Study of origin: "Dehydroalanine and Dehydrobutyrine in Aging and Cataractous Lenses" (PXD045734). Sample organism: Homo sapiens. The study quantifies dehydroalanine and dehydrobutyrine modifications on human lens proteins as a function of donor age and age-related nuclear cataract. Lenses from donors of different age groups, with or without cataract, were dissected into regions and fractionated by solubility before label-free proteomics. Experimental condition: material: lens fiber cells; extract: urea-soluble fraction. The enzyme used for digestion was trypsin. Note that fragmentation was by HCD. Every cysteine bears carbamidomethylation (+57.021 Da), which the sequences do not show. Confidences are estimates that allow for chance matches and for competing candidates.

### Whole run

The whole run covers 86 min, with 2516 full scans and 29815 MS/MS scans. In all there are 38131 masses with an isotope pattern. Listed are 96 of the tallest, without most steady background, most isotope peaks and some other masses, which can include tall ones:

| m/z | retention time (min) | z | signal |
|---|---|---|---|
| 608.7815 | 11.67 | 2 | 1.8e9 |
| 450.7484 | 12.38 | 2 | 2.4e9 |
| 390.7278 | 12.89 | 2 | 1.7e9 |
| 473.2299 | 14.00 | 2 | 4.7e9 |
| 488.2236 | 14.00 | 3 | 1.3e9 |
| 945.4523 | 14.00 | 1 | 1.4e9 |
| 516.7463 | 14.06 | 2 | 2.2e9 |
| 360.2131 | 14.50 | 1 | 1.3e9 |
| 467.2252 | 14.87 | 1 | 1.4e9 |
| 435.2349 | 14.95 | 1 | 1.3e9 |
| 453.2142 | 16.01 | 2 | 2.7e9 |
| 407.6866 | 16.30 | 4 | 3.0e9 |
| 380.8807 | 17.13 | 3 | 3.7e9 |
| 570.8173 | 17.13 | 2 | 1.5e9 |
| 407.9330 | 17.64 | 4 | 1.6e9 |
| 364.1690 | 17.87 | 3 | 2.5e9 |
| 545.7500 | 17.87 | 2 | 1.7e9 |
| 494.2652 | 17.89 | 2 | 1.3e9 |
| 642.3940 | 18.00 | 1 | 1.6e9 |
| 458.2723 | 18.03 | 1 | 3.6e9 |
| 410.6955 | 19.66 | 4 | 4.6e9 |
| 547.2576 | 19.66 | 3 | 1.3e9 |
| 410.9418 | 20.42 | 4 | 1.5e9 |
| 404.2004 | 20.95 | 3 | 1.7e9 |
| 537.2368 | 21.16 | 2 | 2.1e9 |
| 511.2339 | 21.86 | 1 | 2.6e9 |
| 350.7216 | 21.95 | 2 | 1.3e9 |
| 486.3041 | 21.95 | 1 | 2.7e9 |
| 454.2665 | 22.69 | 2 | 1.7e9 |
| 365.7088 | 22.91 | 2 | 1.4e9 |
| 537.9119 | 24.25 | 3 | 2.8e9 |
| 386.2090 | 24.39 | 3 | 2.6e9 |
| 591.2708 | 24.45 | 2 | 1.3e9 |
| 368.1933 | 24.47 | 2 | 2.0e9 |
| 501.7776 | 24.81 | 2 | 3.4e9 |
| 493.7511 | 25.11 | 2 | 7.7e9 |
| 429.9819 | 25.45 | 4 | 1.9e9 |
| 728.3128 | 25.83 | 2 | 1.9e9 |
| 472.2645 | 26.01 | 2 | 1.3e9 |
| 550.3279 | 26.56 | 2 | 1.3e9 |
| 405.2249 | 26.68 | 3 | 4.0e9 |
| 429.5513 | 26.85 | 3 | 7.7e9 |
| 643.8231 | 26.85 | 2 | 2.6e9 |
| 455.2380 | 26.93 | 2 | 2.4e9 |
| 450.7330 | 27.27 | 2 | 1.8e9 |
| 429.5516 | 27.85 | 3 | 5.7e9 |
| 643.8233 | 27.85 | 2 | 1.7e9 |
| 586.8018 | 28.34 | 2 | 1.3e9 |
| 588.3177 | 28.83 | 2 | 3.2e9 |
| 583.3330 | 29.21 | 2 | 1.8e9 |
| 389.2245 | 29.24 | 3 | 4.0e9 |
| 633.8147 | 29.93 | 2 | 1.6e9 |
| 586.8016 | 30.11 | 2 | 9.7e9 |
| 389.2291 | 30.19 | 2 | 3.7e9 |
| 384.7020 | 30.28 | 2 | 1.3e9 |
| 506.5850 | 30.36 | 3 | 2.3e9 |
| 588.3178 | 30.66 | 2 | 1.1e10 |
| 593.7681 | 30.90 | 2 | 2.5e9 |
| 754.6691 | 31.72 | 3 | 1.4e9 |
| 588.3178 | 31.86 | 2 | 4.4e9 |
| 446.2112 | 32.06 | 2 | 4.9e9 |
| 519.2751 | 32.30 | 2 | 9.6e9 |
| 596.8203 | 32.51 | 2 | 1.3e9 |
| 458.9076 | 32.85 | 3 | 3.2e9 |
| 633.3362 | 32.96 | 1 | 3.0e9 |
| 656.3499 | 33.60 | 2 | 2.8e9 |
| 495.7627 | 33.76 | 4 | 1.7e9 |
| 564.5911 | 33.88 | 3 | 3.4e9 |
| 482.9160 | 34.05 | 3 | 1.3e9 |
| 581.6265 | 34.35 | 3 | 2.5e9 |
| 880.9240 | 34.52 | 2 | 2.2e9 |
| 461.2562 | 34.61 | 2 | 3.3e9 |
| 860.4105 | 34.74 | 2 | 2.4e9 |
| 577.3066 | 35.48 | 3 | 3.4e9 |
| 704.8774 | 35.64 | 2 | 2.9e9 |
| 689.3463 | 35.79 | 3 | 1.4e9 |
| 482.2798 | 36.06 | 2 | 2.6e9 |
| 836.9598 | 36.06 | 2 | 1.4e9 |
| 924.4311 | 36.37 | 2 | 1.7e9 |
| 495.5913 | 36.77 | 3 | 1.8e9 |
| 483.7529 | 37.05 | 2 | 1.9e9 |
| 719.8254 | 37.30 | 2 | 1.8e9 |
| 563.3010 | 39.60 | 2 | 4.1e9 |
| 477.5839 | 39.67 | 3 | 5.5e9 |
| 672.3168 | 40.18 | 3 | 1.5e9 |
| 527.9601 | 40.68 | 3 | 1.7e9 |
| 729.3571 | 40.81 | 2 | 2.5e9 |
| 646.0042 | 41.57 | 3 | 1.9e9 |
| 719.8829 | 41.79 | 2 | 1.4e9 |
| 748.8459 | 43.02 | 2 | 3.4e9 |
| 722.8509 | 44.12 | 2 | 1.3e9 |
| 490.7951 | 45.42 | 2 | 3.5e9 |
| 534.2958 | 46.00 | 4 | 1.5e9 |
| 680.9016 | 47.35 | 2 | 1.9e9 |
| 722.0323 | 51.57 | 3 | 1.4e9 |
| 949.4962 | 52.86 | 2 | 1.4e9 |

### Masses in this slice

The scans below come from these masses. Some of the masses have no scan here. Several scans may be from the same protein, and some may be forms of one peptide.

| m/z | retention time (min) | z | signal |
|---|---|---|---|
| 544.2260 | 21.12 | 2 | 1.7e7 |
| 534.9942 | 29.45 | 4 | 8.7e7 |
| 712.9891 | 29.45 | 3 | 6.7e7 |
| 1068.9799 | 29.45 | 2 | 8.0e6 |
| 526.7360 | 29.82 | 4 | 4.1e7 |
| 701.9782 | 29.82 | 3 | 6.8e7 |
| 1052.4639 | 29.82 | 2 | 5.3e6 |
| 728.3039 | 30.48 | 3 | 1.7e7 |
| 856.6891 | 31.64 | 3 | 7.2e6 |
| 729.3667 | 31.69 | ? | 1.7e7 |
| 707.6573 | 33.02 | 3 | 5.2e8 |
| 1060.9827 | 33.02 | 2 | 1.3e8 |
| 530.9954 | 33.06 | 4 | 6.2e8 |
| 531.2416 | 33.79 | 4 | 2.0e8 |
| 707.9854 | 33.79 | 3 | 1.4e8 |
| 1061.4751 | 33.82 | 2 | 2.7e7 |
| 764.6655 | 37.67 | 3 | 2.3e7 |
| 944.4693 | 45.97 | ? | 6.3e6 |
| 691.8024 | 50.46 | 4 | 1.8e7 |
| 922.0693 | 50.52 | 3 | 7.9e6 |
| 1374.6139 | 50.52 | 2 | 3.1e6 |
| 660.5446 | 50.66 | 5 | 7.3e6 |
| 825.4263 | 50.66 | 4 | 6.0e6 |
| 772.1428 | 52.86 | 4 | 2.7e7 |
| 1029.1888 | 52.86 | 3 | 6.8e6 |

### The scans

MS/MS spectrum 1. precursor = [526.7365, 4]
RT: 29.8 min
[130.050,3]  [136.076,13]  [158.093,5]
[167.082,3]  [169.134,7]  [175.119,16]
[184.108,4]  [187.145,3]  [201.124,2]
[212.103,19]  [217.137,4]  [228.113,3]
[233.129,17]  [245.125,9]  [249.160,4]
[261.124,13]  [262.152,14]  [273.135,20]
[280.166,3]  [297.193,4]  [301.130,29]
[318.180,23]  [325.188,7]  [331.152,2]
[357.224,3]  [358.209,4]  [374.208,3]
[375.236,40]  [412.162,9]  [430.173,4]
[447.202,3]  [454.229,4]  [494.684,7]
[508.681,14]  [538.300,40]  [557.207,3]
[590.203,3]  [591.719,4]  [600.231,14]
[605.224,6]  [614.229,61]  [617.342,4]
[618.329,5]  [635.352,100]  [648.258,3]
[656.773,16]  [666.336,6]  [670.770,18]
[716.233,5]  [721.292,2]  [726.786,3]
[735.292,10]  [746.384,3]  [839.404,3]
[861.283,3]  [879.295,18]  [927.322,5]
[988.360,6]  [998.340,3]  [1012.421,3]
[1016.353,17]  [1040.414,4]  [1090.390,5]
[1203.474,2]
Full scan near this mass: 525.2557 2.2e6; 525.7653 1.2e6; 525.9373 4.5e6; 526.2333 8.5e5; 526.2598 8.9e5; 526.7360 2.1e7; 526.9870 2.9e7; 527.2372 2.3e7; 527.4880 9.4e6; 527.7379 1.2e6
Identified fragments: 175.12: y1 +R, 262.15: y2 +S, 375.24: y3 +L, 538.30: y4 +Y, 635.35: y5 +P, 318.18: y5++, 301.13: b2 +HY, 430.17: b3 +E, 590.20: b4 +C, 879.30: b7 +SSD, 1016.35: b8 +H, 508.68: b8++, 557.21: b9++ +P, 614.23: b10++ +N, 670.77: b11++ +L, 735.29: b12++ +Q(+0.98), 158.09: y1-NH3, 245.13: y2-NH3, 357.22: y3-H2O, 358.21: y3-NH3, 617.34: y5-H2O, 618.33: y5-NH3, 746.38: y6-H2O, 412.16: b3-H2O, 861.28: b7-H2O, 998.34: b8-H2O, 605.22: b10-H2O++, 726.79: b12-NH3++, 273.14: a2, 988.36: a8, 184.11: internal-PN-CO, 201.12: internal-LS, 212.10: internal-PN, 233.13: internal-PY-CO, 261.12: internal-PY, 325.19: internal-PNL, 374.21: internal-PYL, 454.23: internal-PNLQ(+0.98), 136.08: Y immonium
Sequences that fit:
1. HYECSSDHPNLQ(+0.98)PYLSR | 95%
Protein: Gamma-crystallin D (CRYGD, P07320)

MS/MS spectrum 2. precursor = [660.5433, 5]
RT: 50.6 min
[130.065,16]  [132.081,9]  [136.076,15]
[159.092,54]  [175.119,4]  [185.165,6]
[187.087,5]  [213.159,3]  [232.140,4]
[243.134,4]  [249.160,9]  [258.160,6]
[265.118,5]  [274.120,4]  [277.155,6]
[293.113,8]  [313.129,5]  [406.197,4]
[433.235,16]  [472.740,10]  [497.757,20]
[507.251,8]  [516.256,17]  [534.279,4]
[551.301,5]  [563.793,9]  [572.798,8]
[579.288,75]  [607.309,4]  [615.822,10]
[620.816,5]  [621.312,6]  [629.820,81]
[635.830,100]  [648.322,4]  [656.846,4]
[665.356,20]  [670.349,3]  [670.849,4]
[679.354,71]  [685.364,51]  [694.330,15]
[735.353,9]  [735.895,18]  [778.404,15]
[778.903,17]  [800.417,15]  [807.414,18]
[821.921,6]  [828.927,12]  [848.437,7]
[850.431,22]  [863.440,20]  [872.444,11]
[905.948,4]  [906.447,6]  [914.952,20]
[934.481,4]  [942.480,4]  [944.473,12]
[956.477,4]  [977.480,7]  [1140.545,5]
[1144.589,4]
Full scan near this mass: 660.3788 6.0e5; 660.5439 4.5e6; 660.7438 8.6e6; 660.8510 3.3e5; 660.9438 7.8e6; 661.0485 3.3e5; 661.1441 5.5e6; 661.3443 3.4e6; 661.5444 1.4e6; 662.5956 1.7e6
Identified fragments: 175.12: y1 +R, 232.14: y2 +G, 551.30: y4 +YR, 433.24: y7++ +LSN, 497.76: y8++ +E, 579.29: y9++ +Y, 635.83: y10++ +L, 685.36: y11++ +V, 778.40: y12++ +W, 821.92: y13++ +S, 850.43: y14++ +G, 914.95: y15++ +E, 694.33: b5, 807.41: b6 +I, 944.47: b7 +H, 472.74: b7++, 516.26: b8++ +S, 1144.59: b9 +L, 572.80: b9++, 629.82: b10++ +N, 679.35: b11++ +V, 735.90: b12++ +L, 800.42: b13++ +E, 828.93: b14++ +G, 872.44: b15++ +S, 534.28: y4-NH3, 648.32: y5-NH3, 735.35: y6-NH3, 848.44: y7-NH3, 977.48: y8-NH3, 1140.55: y9-NH3, 905.95: y15-H2O++, 906.45: y15-NH3++, 507.25: b8-H2O++, 563.79: b9-H2O++, 620.82: b10-H2O++, 621.31: b10-NH3++, 670.35: b11-H2O++, 863.44: b15-H2O++, 956.48: b16-H2O++, 185.17: internal-VL-CO, 213.16: internal-VL, 243.13: internal-EI, 249.16: internal-LY-CO, 265.12: internal-YE-CO, 274.12: internal-SW, 277.16: internal-LY, 293.11: internal-YE, 406.20: internal-LYE, 136.08: Y immonium, 159.09: W immonium, 670.85: b11-H2O++ isotope, 778.90: y12++ isotope
Sequences that fit:
1. FRFNEIHSLNVLEGSWVLYELSNYRGR | 99%
Protein: Gamma-crystallin D (CRYGD, P07320)

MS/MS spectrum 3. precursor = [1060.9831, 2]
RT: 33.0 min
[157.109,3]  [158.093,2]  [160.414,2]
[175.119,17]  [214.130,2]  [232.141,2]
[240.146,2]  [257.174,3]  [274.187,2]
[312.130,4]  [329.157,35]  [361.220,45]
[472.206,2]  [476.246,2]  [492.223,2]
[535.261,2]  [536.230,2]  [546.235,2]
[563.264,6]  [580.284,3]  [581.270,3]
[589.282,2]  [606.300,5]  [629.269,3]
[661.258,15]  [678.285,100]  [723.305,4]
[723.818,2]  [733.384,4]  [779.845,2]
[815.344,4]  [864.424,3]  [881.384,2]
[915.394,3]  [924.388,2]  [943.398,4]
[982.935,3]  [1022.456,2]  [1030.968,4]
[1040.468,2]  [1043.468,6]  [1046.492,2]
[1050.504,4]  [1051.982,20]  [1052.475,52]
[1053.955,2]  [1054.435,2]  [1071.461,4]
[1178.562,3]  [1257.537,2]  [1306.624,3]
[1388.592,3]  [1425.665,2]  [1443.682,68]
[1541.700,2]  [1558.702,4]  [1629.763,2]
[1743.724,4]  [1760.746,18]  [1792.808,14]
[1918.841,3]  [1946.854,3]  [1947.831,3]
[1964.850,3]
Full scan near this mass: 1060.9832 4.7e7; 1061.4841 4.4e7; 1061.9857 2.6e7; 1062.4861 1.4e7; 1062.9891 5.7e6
Identified fragments: 175.12: y1 +R, 274.19: y2 +V, 361.22: y3 +S, 476.25: y4 +D, 733.38: y7 +GLS, 864.42: y8 +M, 1050.50: y9 +W, 1178.56: y10 +Q, 1306.62: y11 +Q, 1443.68: y12 +H, 1629.76: y14 +AD, 1792.81: y15 +Y, 1964.85: y17 +GD, 982.94: y17++, 214.13: b2 +RG, 329.16: b3 +D, 492.22: b4 +Y, 563.26: b5 +A, 678.29: b6 +D, 815.34: b7 +H, 943.40: b8 +Q, 1071.46: b9 +Q, 536.23: b9++, 1257.54: b10 +W, 629.27: b10++, 1388.59: b11 +M, 723.31: b12++ +G, 1558.70: b13 +L, 779.85: b13++, 1760.75: b15 +SD, 924.39: b16++ +S, 1946.85: b17 +V, 157.11: y1-H2O, 158.09: y1-NH3, 581.27: y10-NH3++, 1425.67: y12-H2O, 1947.83: y17-NH3, 312.13: b3-NH3, 546.24: b5-NH3, 661.26: b6-NH3, 1054.44: b9-NH3, 1743.72: b15-NH3, 915.39: b16-H2O++, 535.26: a5, 1043.47: a9, 1918.84: a17, 1051.98: precursor-H2O++, 1052.48: precursor-NH3++
Sequences that fit:
1. RGDYADHQQWMGLSDSVR | 99%
Protein: Gamma-crystallin D (CRYGD, P07320)

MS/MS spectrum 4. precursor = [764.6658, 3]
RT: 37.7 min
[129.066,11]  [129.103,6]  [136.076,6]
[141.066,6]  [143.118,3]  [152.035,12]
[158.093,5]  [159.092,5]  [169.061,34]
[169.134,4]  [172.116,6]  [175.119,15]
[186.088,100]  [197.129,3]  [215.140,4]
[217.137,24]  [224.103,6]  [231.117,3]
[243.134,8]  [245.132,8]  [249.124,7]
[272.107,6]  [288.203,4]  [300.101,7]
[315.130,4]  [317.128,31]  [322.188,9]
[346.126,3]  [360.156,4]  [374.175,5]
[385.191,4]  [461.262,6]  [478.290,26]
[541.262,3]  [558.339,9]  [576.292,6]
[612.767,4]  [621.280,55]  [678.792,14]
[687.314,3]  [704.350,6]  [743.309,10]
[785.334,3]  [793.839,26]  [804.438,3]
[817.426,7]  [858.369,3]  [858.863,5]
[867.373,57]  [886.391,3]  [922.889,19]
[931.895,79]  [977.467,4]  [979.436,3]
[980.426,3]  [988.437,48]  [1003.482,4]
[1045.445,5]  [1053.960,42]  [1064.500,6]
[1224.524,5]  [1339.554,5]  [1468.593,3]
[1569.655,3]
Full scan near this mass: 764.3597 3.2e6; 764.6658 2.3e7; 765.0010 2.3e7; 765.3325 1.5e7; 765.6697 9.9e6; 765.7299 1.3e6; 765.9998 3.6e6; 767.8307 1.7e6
Identified fragments: 175.12: y1 +R, 322.19: y2 +F, 478.29: y3 +R, 541.26: y8++, 621.28: y9++ +C, 678.79: y10++ +D, 743.31: y11++ +E, 793.84: y12++ +T, 867.37: y13++ +F, 931.90: y14++ +E, 988.44: y15++ +I, 1053.96: y16++ +M, 186.09: b2 +GQ, 317.13: b3 +M, 461.26: y3-NH3, 576.29: y4-NH3, 704.35: y5-NH3, 817.43: y6-NH3, 977.47: y7-NH3, 1064.50: y8-NH3, 1224.52: y9-NH3, 612.77: y9-NH3++, 1339.55: y10-NH3, 1468.59: y11-NH3, 1569.66: y12-NH3, 858.37: y13-H2O++, 858.86: y13-NH3++, 922.89: y14-H2O++, 979.44: y15-H2O++, 1045.45: y16-NH3++, 169.06: b2-NH3, 300.10: b3-NH3, 158.09: a2, 215.14: internal-IE-CO, 217.14: internal-MI-CO, 243.13: internal-IE, 245.13: internal-MI, 249.12: internal-FT, 346.13: internal-TED, 374.18: internal-MIE
Sequences that fit:
1. GQMIEFTEDCSCLQDRFR | 99%
Protein: Gamma-crystallin D (CRYGD, P07320)

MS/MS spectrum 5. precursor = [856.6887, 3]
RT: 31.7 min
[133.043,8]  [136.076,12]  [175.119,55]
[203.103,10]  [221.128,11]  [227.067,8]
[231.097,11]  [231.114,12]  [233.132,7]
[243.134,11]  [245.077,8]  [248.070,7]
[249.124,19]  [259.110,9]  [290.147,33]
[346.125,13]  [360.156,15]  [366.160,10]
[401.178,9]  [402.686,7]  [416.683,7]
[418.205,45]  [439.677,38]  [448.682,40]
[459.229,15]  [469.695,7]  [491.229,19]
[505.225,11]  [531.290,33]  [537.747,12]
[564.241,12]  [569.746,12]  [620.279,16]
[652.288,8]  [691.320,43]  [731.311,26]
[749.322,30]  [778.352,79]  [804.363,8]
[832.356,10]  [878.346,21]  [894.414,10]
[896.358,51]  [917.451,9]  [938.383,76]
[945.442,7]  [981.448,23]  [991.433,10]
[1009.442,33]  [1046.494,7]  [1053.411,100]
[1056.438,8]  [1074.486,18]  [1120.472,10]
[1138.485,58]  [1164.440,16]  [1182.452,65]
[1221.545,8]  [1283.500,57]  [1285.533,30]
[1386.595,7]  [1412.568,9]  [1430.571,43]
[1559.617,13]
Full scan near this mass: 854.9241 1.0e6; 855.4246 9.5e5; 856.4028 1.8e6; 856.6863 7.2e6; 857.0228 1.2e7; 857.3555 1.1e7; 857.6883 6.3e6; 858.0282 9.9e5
Identified fragments: 175.12: y1 +R, 290.15: y2 +D, 418.21: y3 +Q, 531.29: y4 +L, 691.32: y5 +C, 778.35: y6 +S, 938.38: y7 +C, 469.70: y7++, 1053.41: y8 +D, 1182.45: y9 +E, 1283.50: y10 +T, 1430.57: y11 +F, 1559.62: y12 +E, 245.08: b2 +ED, 564.24: b4 +YR, 749.32: b6 +GQ, 896.36: b7 +M(+15.99), 448.68: b7++, 1009.44: b8 +I, 505.23: b8++, 1138.49: b9 +E, 569.75: b9++, 1386.60: b11 +FT, 401.18: y3-NH3, 1164.44: y9-H2O, 1412.57: y11-H2O, 227.07: b2-H2O, 731.31: b6-H2O, 366.16: b6-H2O++, 832.36: b7-CH4SO, 878.35: b7-H2O, 439.68: b7-H2O++, 945.44: b8-CH4SO, 991.43: b8-H2O, 1074.49: b9-CH4SO, 1120.47: b9-H2O, 981.45: a8, 203.10: internal-TE-CO, 221.13: internal-FT-CO, 231.10: internal-TE, 231.11: internal-FT-H2O, 243.13: internal-IE, 248.07: internal-CS, 249.12: internal-FT, 346.13: internal-TED, 133.04: C(cam) immonium, 136.08: Y immonium
Sequences that fit:
1. EDYRGQM(+15.99)IEFTEDCSCLQDR | 99%
Protein: Gamma-crystallin D (CRYGD, P07320)

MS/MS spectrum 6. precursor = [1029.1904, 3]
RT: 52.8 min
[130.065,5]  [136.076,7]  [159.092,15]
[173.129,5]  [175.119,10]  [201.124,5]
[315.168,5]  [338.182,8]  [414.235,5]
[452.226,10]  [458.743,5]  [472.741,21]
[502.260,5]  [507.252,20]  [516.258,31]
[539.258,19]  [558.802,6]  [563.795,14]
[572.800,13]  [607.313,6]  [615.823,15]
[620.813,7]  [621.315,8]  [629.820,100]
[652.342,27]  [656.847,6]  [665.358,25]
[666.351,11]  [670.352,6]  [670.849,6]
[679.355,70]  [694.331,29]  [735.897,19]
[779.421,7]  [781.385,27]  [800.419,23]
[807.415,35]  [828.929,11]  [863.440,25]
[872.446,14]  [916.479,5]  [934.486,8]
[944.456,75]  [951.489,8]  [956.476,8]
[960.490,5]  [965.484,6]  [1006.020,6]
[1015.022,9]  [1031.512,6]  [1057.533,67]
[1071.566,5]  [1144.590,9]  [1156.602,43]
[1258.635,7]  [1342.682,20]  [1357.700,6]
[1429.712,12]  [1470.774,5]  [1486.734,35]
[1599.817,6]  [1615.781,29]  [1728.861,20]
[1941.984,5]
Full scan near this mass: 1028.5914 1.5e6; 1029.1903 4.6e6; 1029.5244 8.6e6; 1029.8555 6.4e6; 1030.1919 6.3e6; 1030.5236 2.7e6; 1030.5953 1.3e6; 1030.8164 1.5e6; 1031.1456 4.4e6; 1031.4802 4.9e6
Relative to scan 2, the neutral mass is about 213.13 Da lighter. The peaks in common include scan 2's b9++, b10++, b11++, b12++, b13++, b14++, b15++ and y1.
Identified fragments: 175.12: y1 +R, 338.18: y2 +Y, 452.23: y3 +N, 539.26: y4 +S, 652.34: y5 +L, 781.39: y6 +E, 1057.53: y8 +LY, 1156.60: y9 +V, 1342.68: y10 +W, 1429.71: y11 +S, 1486.73: y12 +G, 1615.78: y13 +E, 1728.86: y14 +L, 1941.98: y16 +NV, 694.33: b5, 807.42: b6 +I, 472.74: b7++ +H, 1031.51: b8 +S, 516.26: b8++, 1144.59: b9 +L, 572.80: b9++, 1258.64: b10 +N, 629.82: b10++, 1357.70: b11 +V, 679.36: b11++, 1470.77: b12 +L, 735.90: b12++, 1599.82: b13 +E, 800.42: b13++, 828.93: b14++ +G, 872.45: b15++ +S, 965.48: b16++ +W, 1015.02: b17++ +V, 1071.57: b18++ +L, 507.25: b8-H2O++, 563.80: b9-H2O++, 620.81: b10-H2O++, 670.35: b11-H2O++, 863.44: b15-H2O++, 956.48: b16-H2O++, 1006.02: b17-H2O++, 779.42: a6, 173.13: internal-SL-CO, 201.12: internal-SL, 315.17: internal-SLN, 414.24: internal-SLNV, 136.08: Y immonium, 159.09: W immonium, 621.32: b10-H2O++ isotope, 670.85: b11-H2O++ isotope
Sequences that fit:
1. FRFNEIHSLNVLEGSWVLYELSNYR | 99%
Protein: Gamma-crystallin D (CRYGD, P07320)

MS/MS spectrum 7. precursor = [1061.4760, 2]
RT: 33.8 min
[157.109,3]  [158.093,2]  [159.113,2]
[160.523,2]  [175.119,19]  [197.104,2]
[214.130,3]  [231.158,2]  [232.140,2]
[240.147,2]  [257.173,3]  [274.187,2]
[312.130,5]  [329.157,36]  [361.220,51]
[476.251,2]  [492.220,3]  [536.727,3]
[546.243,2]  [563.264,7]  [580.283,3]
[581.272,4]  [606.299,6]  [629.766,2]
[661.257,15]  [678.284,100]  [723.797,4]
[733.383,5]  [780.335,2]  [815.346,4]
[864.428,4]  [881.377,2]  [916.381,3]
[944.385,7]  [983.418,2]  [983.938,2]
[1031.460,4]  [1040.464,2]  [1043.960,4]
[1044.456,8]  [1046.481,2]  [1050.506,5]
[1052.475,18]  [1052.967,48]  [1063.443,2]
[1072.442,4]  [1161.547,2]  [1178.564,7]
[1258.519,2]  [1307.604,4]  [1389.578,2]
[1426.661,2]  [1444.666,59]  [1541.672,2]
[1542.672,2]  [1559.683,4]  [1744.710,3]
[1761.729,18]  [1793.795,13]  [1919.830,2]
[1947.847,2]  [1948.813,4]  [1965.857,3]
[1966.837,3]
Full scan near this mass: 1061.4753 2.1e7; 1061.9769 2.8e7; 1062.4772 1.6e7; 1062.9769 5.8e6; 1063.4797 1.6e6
Compared with scan 3, this peptide measures about 0.99 Da heavier. Recurring here: scan 3's y1, y2, y3, y4, y7, y8, y9 and y10. Moved by the same mass, divided by the ion's charge: scan 3's b8 to 944.39, b9 to 1072.44, b9++ to 536.73, b10 to 1258.52, b10++ to 629.77.
Identified fragments: 175.12: y1 +R, 274.19: y2 +V, 361.22: y3 +S, 476.25: y4 +D, 733.38: y7 +GLS, 864.43: y8 +M, 1050.51: y9 +W, 1178.56: y10 +Q, 1307.60: y11 +Q(+0.98), 1444.67: y12 +H, 1793.80: y15 +YAD, 1965.86: y17 +GD, 983.42: y17++, 214.13: b2 +RG, 329.16: b3 +D, 492.22: b4 +Y, 563.26: b5 +A, 678.28: b6 +D, 815.35: b7 +H, 944.39: b8 +Q(+0.98), 1072.44: b9 +Q, 536.73: b9++, 1258.52: b10 +W, 629.77: b10++, 1389.58: b11 +M, 723.80: b12++ +G, 1559.68: b13 +L, 780.34: b13++, 1761.73: b15 +SD, 881.38: b15++, 1947.85: b17 +SV, 157.11: y1-H2O, 158.09: y1-NH3, 1161.55: y10-NH3, 581.27: y10-NH3++, 1426.66: y12-H2O, 1948.81: y17-NH3, 197.10: b2-NH3, 312.13: b3-NH3, 661.26: b6-NH3, 1541.67: b13-H2O, 1744.71: b15-NH3, 916.38: b16-NH3++, 1044.46: a9, 1919.83: a17, 1052.48: precursor-H2O++, 1052.97: precursor-NH3++, 1542.67: b13-H2O isotope
Sequences that fit:
1. RGDYADHQ(+0.98)QWMGLSDSVR | 99%
Protein: Gamma-crystallin D (CRYGD, P07320)

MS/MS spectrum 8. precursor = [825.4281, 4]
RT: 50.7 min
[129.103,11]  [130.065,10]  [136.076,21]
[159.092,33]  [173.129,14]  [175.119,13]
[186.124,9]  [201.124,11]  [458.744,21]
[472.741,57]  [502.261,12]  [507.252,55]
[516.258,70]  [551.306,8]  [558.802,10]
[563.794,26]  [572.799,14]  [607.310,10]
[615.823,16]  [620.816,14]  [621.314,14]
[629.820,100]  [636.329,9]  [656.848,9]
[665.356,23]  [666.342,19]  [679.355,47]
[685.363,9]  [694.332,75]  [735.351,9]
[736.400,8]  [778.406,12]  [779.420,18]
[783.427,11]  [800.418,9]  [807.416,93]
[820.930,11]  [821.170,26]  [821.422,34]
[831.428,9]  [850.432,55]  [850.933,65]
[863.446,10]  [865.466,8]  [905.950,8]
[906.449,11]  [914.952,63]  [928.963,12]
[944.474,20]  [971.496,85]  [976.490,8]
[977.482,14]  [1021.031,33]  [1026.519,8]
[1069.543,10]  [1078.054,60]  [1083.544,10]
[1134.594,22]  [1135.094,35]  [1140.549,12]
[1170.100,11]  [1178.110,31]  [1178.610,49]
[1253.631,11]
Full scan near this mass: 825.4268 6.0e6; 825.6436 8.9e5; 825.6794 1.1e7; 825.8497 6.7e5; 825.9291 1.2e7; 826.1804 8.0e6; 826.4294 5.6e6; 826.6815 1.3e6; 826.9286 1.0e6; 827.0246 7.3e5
Same neutral mass as scan 2, at another charge and at about the same time. Recurring here: that scan's b11++, b13++, y1, y4, y11++, y12++, y14++ and y15++.
Identified fragments: 175.12: y1 +R, 551.31: y4 +YRG, 865.47: y7 +LSN, 685.36: y11++, 778.41: y12++ +W, 850.43: y14++ +GS, 914.95: y15++ +E, 971.50: y16++ +L, 1021.03: y17++ +V, 1078.05: y18++ +N, 1134.59: y19++ +L, 1178.11: y20++ +S, 831.43: y21+++ +H, 694.33: b5, 807.42: b6 +I, 944.47: b7 +H, 472.74: b7++, 516.26: b8++ +S, 572.80: b9++ +L, 629.82: b10++ +N, 679.36: b11++ +V, 800.42: b13++ +LE, 735.35: y6-NH3, 976.49: y8-H2O, 977.48: y8-NH3, 1140.55: y9-NH3, 1253.63: y10-NH3, 905.95: y15-H2O++, 906.45: y15-NH3++, 1069.54: y18-NH3++, 507.25: b8-H2O++, 563.79: b9-H2O++, 620.82: b10-H2O++, 621.31: b10-NH3++, 863.45: b15-H2O++, 779.42: a6, 820.93: precursor-H2O++++, 821.17: precursor-NH3++++, 173.13: internal-SL-CO, 201.12: internal-SL, 136.08: Y immonium, 159.09: W immonium, 821.42: precursor-NH3++++ isotope, 850.93: y14++ isotope, 1135.09: y19++ isotope, 1178.61: y20++ isotope
Sequences that fit:
1. FRFNEIHSLNVLEGSWVLYELSNYRGR | 99%
Protein: Gamma-crystallin D (CRYGD, P07320)

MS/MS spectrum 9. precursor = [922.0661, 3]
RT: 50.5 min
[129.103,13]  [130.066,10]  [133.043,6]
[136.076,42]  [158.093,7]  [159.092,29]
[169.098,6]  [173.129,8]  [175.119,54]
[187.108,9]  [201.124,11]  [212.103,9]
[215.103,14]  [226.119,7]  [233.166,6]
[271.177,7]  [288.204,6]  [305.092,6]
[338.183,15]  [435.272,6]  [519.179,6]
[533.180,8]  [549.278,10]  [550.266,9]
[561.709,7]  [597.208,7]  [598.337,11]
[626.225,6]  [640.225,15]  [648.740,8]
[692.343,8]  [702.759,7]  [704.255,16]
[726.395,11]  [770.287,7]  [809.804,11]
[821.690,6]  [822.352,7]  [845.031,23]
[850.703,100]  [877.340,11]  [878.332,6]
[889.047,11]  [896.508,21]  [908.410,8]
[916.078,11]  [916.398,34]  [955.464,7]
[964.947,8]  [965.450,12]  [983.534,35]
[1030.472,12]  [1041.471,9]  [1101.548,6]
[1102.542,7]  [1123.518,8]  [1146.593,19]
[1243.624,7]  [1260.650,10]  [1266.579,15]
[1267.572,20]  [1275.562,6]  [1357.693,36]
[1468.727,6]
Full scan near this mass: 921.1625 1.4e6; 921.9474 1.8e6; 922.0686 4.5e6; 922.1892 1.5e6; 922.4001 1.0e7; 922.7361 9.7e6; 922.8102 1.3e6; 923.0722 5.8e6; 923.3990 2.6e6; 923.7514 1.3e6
Identified fragments: 175.12: y1 +R, 288.20: y2 +L, 435.27: y3 +F, 598.34: y4 +Y, 726.40: y5 +Q, 896.51: y7 +GL, 983.53: y8 +S, 1146.59: y9 +Y, 1260.65: y10 +N, 1357.69: y11 +P, 908.41: y14++ +YE(+37.95)Q, 964.95: y15++ +L, 1030.47: y16++ +M, 1123.52: y17++ +W, 821.69: y19+++ +GC, 1275.56: y20++ +S, 850.70: y20+++, 889.05: y21+++ +D, 215.10: b2 +VD, 158.09: y1-NH3, 271.18: y2-NH3, 1243.62: y10-NH3, 1468.73: y12-NH3, 187.11: a2, 916.40: precursor-NH3+++, 212.10: internal-PN, 226.12: internal-QP, 305.09: internal-SGC, 133.04: C(cam) immonium, 136.08: Y immonium, 159.09: W immonium, 965.45: y15++ isotope
Sequences that fit:
1. VDSGCWMLYEQPNYSGLQYFLR, carrying a calcium ion in place of two protons (+37.947 Da) at an undetermined site | 90%
Protein: Gamma-crystallin D (CRYGD, P07320)

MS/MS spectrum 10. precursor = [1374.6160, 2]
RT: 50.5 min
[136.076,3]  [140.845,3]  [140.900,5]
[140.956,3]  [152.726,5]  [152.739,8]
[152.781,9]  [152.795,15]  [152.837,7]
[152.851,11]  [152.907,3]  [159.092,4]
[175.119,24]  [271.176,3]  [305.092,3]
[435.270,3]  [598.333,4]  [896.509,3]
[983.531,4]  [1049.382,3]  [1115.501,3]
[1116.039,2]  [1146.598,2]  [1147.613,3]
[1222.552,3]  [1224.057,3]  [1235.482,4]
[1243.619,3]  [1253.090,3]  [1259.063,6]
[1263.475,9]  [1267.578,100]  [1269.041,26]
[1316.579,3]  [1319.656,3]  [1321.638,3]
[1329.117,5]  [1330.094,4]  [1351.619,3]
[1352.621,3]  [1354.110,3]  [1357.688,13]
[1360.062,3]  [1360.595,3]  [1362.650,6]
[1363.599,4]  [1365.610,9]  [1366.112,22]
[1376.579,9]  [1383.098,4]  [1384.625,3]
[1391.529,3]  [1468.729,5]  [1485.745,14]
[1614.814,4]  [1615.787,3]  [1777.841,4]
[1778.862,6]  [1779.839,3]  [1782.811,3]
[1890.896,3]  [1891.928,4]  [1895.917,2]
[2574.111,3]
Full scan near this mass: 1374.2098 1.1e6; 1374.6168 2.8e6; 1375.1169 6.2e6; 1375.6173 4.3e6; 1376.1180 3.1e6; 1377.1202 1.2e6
Identified fragments: nothing assigned
Sequences that fit: no confident match

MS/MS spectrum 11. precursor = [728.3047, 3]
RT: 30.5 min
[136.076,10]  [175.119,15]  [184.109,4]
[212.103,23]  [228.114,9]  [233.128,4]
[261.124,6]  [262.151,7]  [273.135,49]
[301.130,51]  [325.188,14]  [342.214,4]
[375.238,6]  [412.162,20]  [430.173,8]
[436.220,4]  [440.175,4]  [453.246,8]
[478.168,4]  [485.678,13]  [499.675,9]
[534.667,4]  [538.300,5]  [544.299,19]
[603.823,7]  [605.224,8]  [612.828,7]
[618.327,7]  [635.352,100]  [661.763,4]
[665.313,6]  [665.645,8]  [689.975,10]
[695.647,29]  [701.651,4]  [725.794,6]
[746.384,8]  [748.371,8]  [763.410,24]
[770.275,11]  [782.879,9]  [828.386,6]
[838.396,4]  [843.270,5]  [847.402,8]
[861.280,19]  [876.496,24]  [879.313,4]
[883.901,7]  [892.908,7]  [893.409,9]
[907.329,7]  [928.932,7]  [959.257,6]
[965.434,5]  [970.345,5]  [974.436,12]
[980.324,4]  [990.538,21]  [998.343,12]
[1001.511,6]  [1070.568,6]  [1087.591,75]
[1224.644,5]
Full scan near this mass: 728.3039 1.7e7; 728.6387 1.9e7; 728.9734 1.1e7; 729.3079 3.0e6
Compared with scan 1, this peptide measures about 78.98 Da heavier. Recurring here: that scan's b2, b3, y1, y2, y3, y4 and y5.
Identified fragments: 175.12: y1 +R, 262.15: y2 +S, 375.24: y3 +L, 538.30: y4 +Y, 635.35: y5 +P, 763.41: y6 +Q, 876.50: y7 +L, 990.54: y8 +N, 1087.59: y9 +P, 544.30: y9++, 1224.64: y10 +H, 612.83: y10++, 301.13: b2 +HY, 430.17: b3 +E, 959.26: b7, 618.33: y5-NH3, 746.38: y6-NH3, 1070.57: y9-NH3, 603.82: y10-H2O++, 748.37: y13-H3PO4++, 828.39: y14-H3PO4++, 892.91: y15-H3PO4++, 974.44: y16-H3PO4++, 412.16: b3-H2O, 861.28: b7-H3PO4, 998.34: b8-H3PO4, 499.68: b8-H3PO4++, 605.22: b10-H3PO4++, 661.76: b11-H3PO4++, 725.79: b12-H3PO4++, 273.14: a2, 695.65: precursor-H3PO4+++, 184.11: internal-PN-CO, 212.10: internal-PN, 233.13: internal-PY-CO, 261.12: internal-PY, 325.19: internal-PNL, 453.25: internal-PNLQ, 136.08: Y immonium, 893.41: y15-H3PO4++ isotope
Sequences that fit:
1. HYECS(+79.97)SDHPNLQPYLSR | 55%
2. HYECSS(+79.97)DHPNLQPYLSR | 45%
Protein: Gamma-crystallin D (CRYGD, P07320)

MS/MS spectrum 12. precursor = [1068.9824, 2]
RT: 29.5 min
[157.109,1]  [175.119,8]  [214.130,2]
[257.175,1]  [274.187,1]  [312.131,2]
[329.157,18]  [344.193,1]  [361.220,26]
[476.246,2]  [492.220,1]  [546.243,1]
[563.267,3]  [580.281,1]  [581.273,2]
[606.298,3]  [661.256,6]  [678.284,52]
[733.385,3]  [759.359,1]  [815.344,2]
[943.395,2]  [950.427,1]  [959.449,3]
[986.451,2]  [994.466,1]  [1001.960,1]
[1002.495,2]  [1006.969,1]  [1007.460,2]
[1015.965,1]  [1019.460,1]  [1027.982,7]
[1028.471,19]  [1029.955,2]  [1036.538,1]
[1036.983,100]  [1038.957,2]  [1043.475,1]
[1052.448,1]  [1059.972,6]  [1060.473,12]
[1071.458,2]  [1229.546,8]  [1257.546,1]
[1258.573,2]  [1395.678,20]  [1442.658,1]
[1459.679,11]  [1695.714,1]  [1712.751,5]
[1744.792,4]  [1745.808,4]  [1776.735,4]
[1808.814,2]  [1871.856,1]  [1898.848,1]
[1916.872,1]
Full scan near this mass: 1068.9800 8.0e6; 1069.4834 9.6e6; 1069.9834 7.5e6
Compared with scan 3, this peptide measures about 16.00 Da heavier. The peaks in common include that scan's b8, b9, b10, y1, y2, y3, y4 and y7. Shifted by that mass: that scan's b15 to 1776.74, y12 to 1459.68, y15 to 1808.81.
Identified fragments: 175.12: y1 +R, 274.19: y2 +V, 361.22: y3 +S, 476.25: y4 +D, 733.39: y7 +GLS, 1459.68: y12, 1808.81: y15 +YAD, 214.13: b2 +RG, 329.16: b3 +D, 492.22: b4 +Y, 678.28: b6 +AD, 815.34: b7 +H, 943.40: b8 +Q, 1071.46: b9 +Q, 1257.55: b10 +W, 1776.74: b15, 157.11: y1-H2O, 344.19: y3-NH3, 1002.50: y9-CH4SO, 1395.68: y12-CH4SO, 1442.66: y12-NH3, 312.13: b3-NH3, 661.26: b6-NH3, 1712.75: b15-CH4SO, 1898.85: b17-CH4SO, 1229.55: a10, 1036.98: precursor-CH4SO++, 1059.97: precursor-H2O++, 1060.47: precursor-NH3++
Sequences that fit:
1. RGDYADHQQWM(+15.99)GLSDSVR | 99%
Protein: Gamma-crystallin D (CRYGD, P07320)

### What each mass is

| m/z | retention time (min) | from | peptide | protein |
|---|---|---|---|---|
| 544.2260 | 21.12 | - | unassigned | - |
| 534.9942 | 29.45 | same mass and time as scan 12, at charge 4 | RGDYADHQQWM(+15.99)GLSDSVR | CRYGD |
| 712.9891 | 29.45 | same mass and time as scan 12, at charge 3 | RGDYADHQQWM(+15.99)GLSDSVR | CRYGD |
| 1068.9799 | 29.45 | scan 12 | RGDYADHQQWM(+15.99)GLSDSVR | CRYGD |
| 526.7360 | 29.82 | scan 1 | HYECSSDHPNLQ(+0.98)PYLSR | CRYGD |
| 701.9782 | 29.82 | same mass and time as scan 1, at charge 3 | HYECSSDHPNLQ(+0.98)PYLSR | CRYGD |
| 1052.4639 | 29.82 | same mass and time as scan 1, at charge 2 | HYECSSDHPNLQ(+0.98)PYLSR | CRYGD |
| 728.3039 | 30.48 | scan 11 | HYECS(+79.97)SDHPNLQPYLSR (site uncertain) | CRYGD |
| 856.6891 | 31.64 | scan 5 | EDYRGQM(+15.99)IEFTEDCSCLQDR | CRYGD |
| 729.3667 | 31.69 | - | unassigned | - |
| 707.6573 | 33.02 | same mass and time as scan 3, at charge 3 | RGDYADHQQWMGLSDSVR | CRYGD |
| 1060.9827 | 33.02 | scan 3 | RGDYADHQQWMGLSDSVR | CRYGD |
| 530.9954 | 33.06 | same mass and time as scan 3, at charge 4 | RGDYADHQQWMGLSDSVR | CRYGD |
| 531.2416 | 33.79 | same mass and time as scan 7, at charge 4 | RGDYADHQ(+0.98)QWMGLSDSVR | CRYGD |
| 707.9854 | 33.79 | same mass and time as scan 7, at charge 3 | RGDYADHQ(+0.98)QWMGLSDSVR | CRYGD |
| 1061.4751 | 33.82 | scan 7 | RGDYADHQ(+0.98)QWMGLSDSVR | CRYGD |
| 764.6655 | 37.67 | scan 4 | GQMIEFTEDCSCLQDRFR | CRYGD |
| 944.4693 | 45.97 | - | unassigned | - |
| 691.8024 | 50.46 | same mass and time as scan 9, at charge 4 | VDSGCWMLYEQPNYSGLQYFLR with a calcium ion in place of two protons (+37.947 Da); the site is not settled | CRYGD |
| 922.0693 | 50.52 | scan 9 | VDSGCWMLYEQPNYSGLQYFLR + a calcium ion in place of two protons (+37.947 Da) (site open) | CRYGD |
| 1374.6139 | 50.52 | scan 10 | unassigned | - |
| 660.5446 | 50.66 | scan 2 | FRFNEIHSLNVLEGSWVLYELSNYRGR | CRYGD |
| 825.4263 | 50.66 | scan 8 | FRFNEIHSLNVLEGSWVLYELSNYRGR | CRYGD |
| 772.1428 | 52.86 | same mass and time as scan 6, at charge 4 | FRFNEIHSLNVLEGSWVLYELSNYR | CRYGD |
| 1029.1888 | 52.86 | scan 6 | FRFNEIHSLNVLEGSWVLYELSNYR | CRYGD |

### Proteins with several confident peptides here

- Scans 1, 2, 3, 4, 5, 6, 7, 8, 9, 11 and 12: 7 peptides of Gamma-crystallin D (CRYGD, P07320). These scans cover residues 16-32, 38-77 and 96-142 of its 174 residues.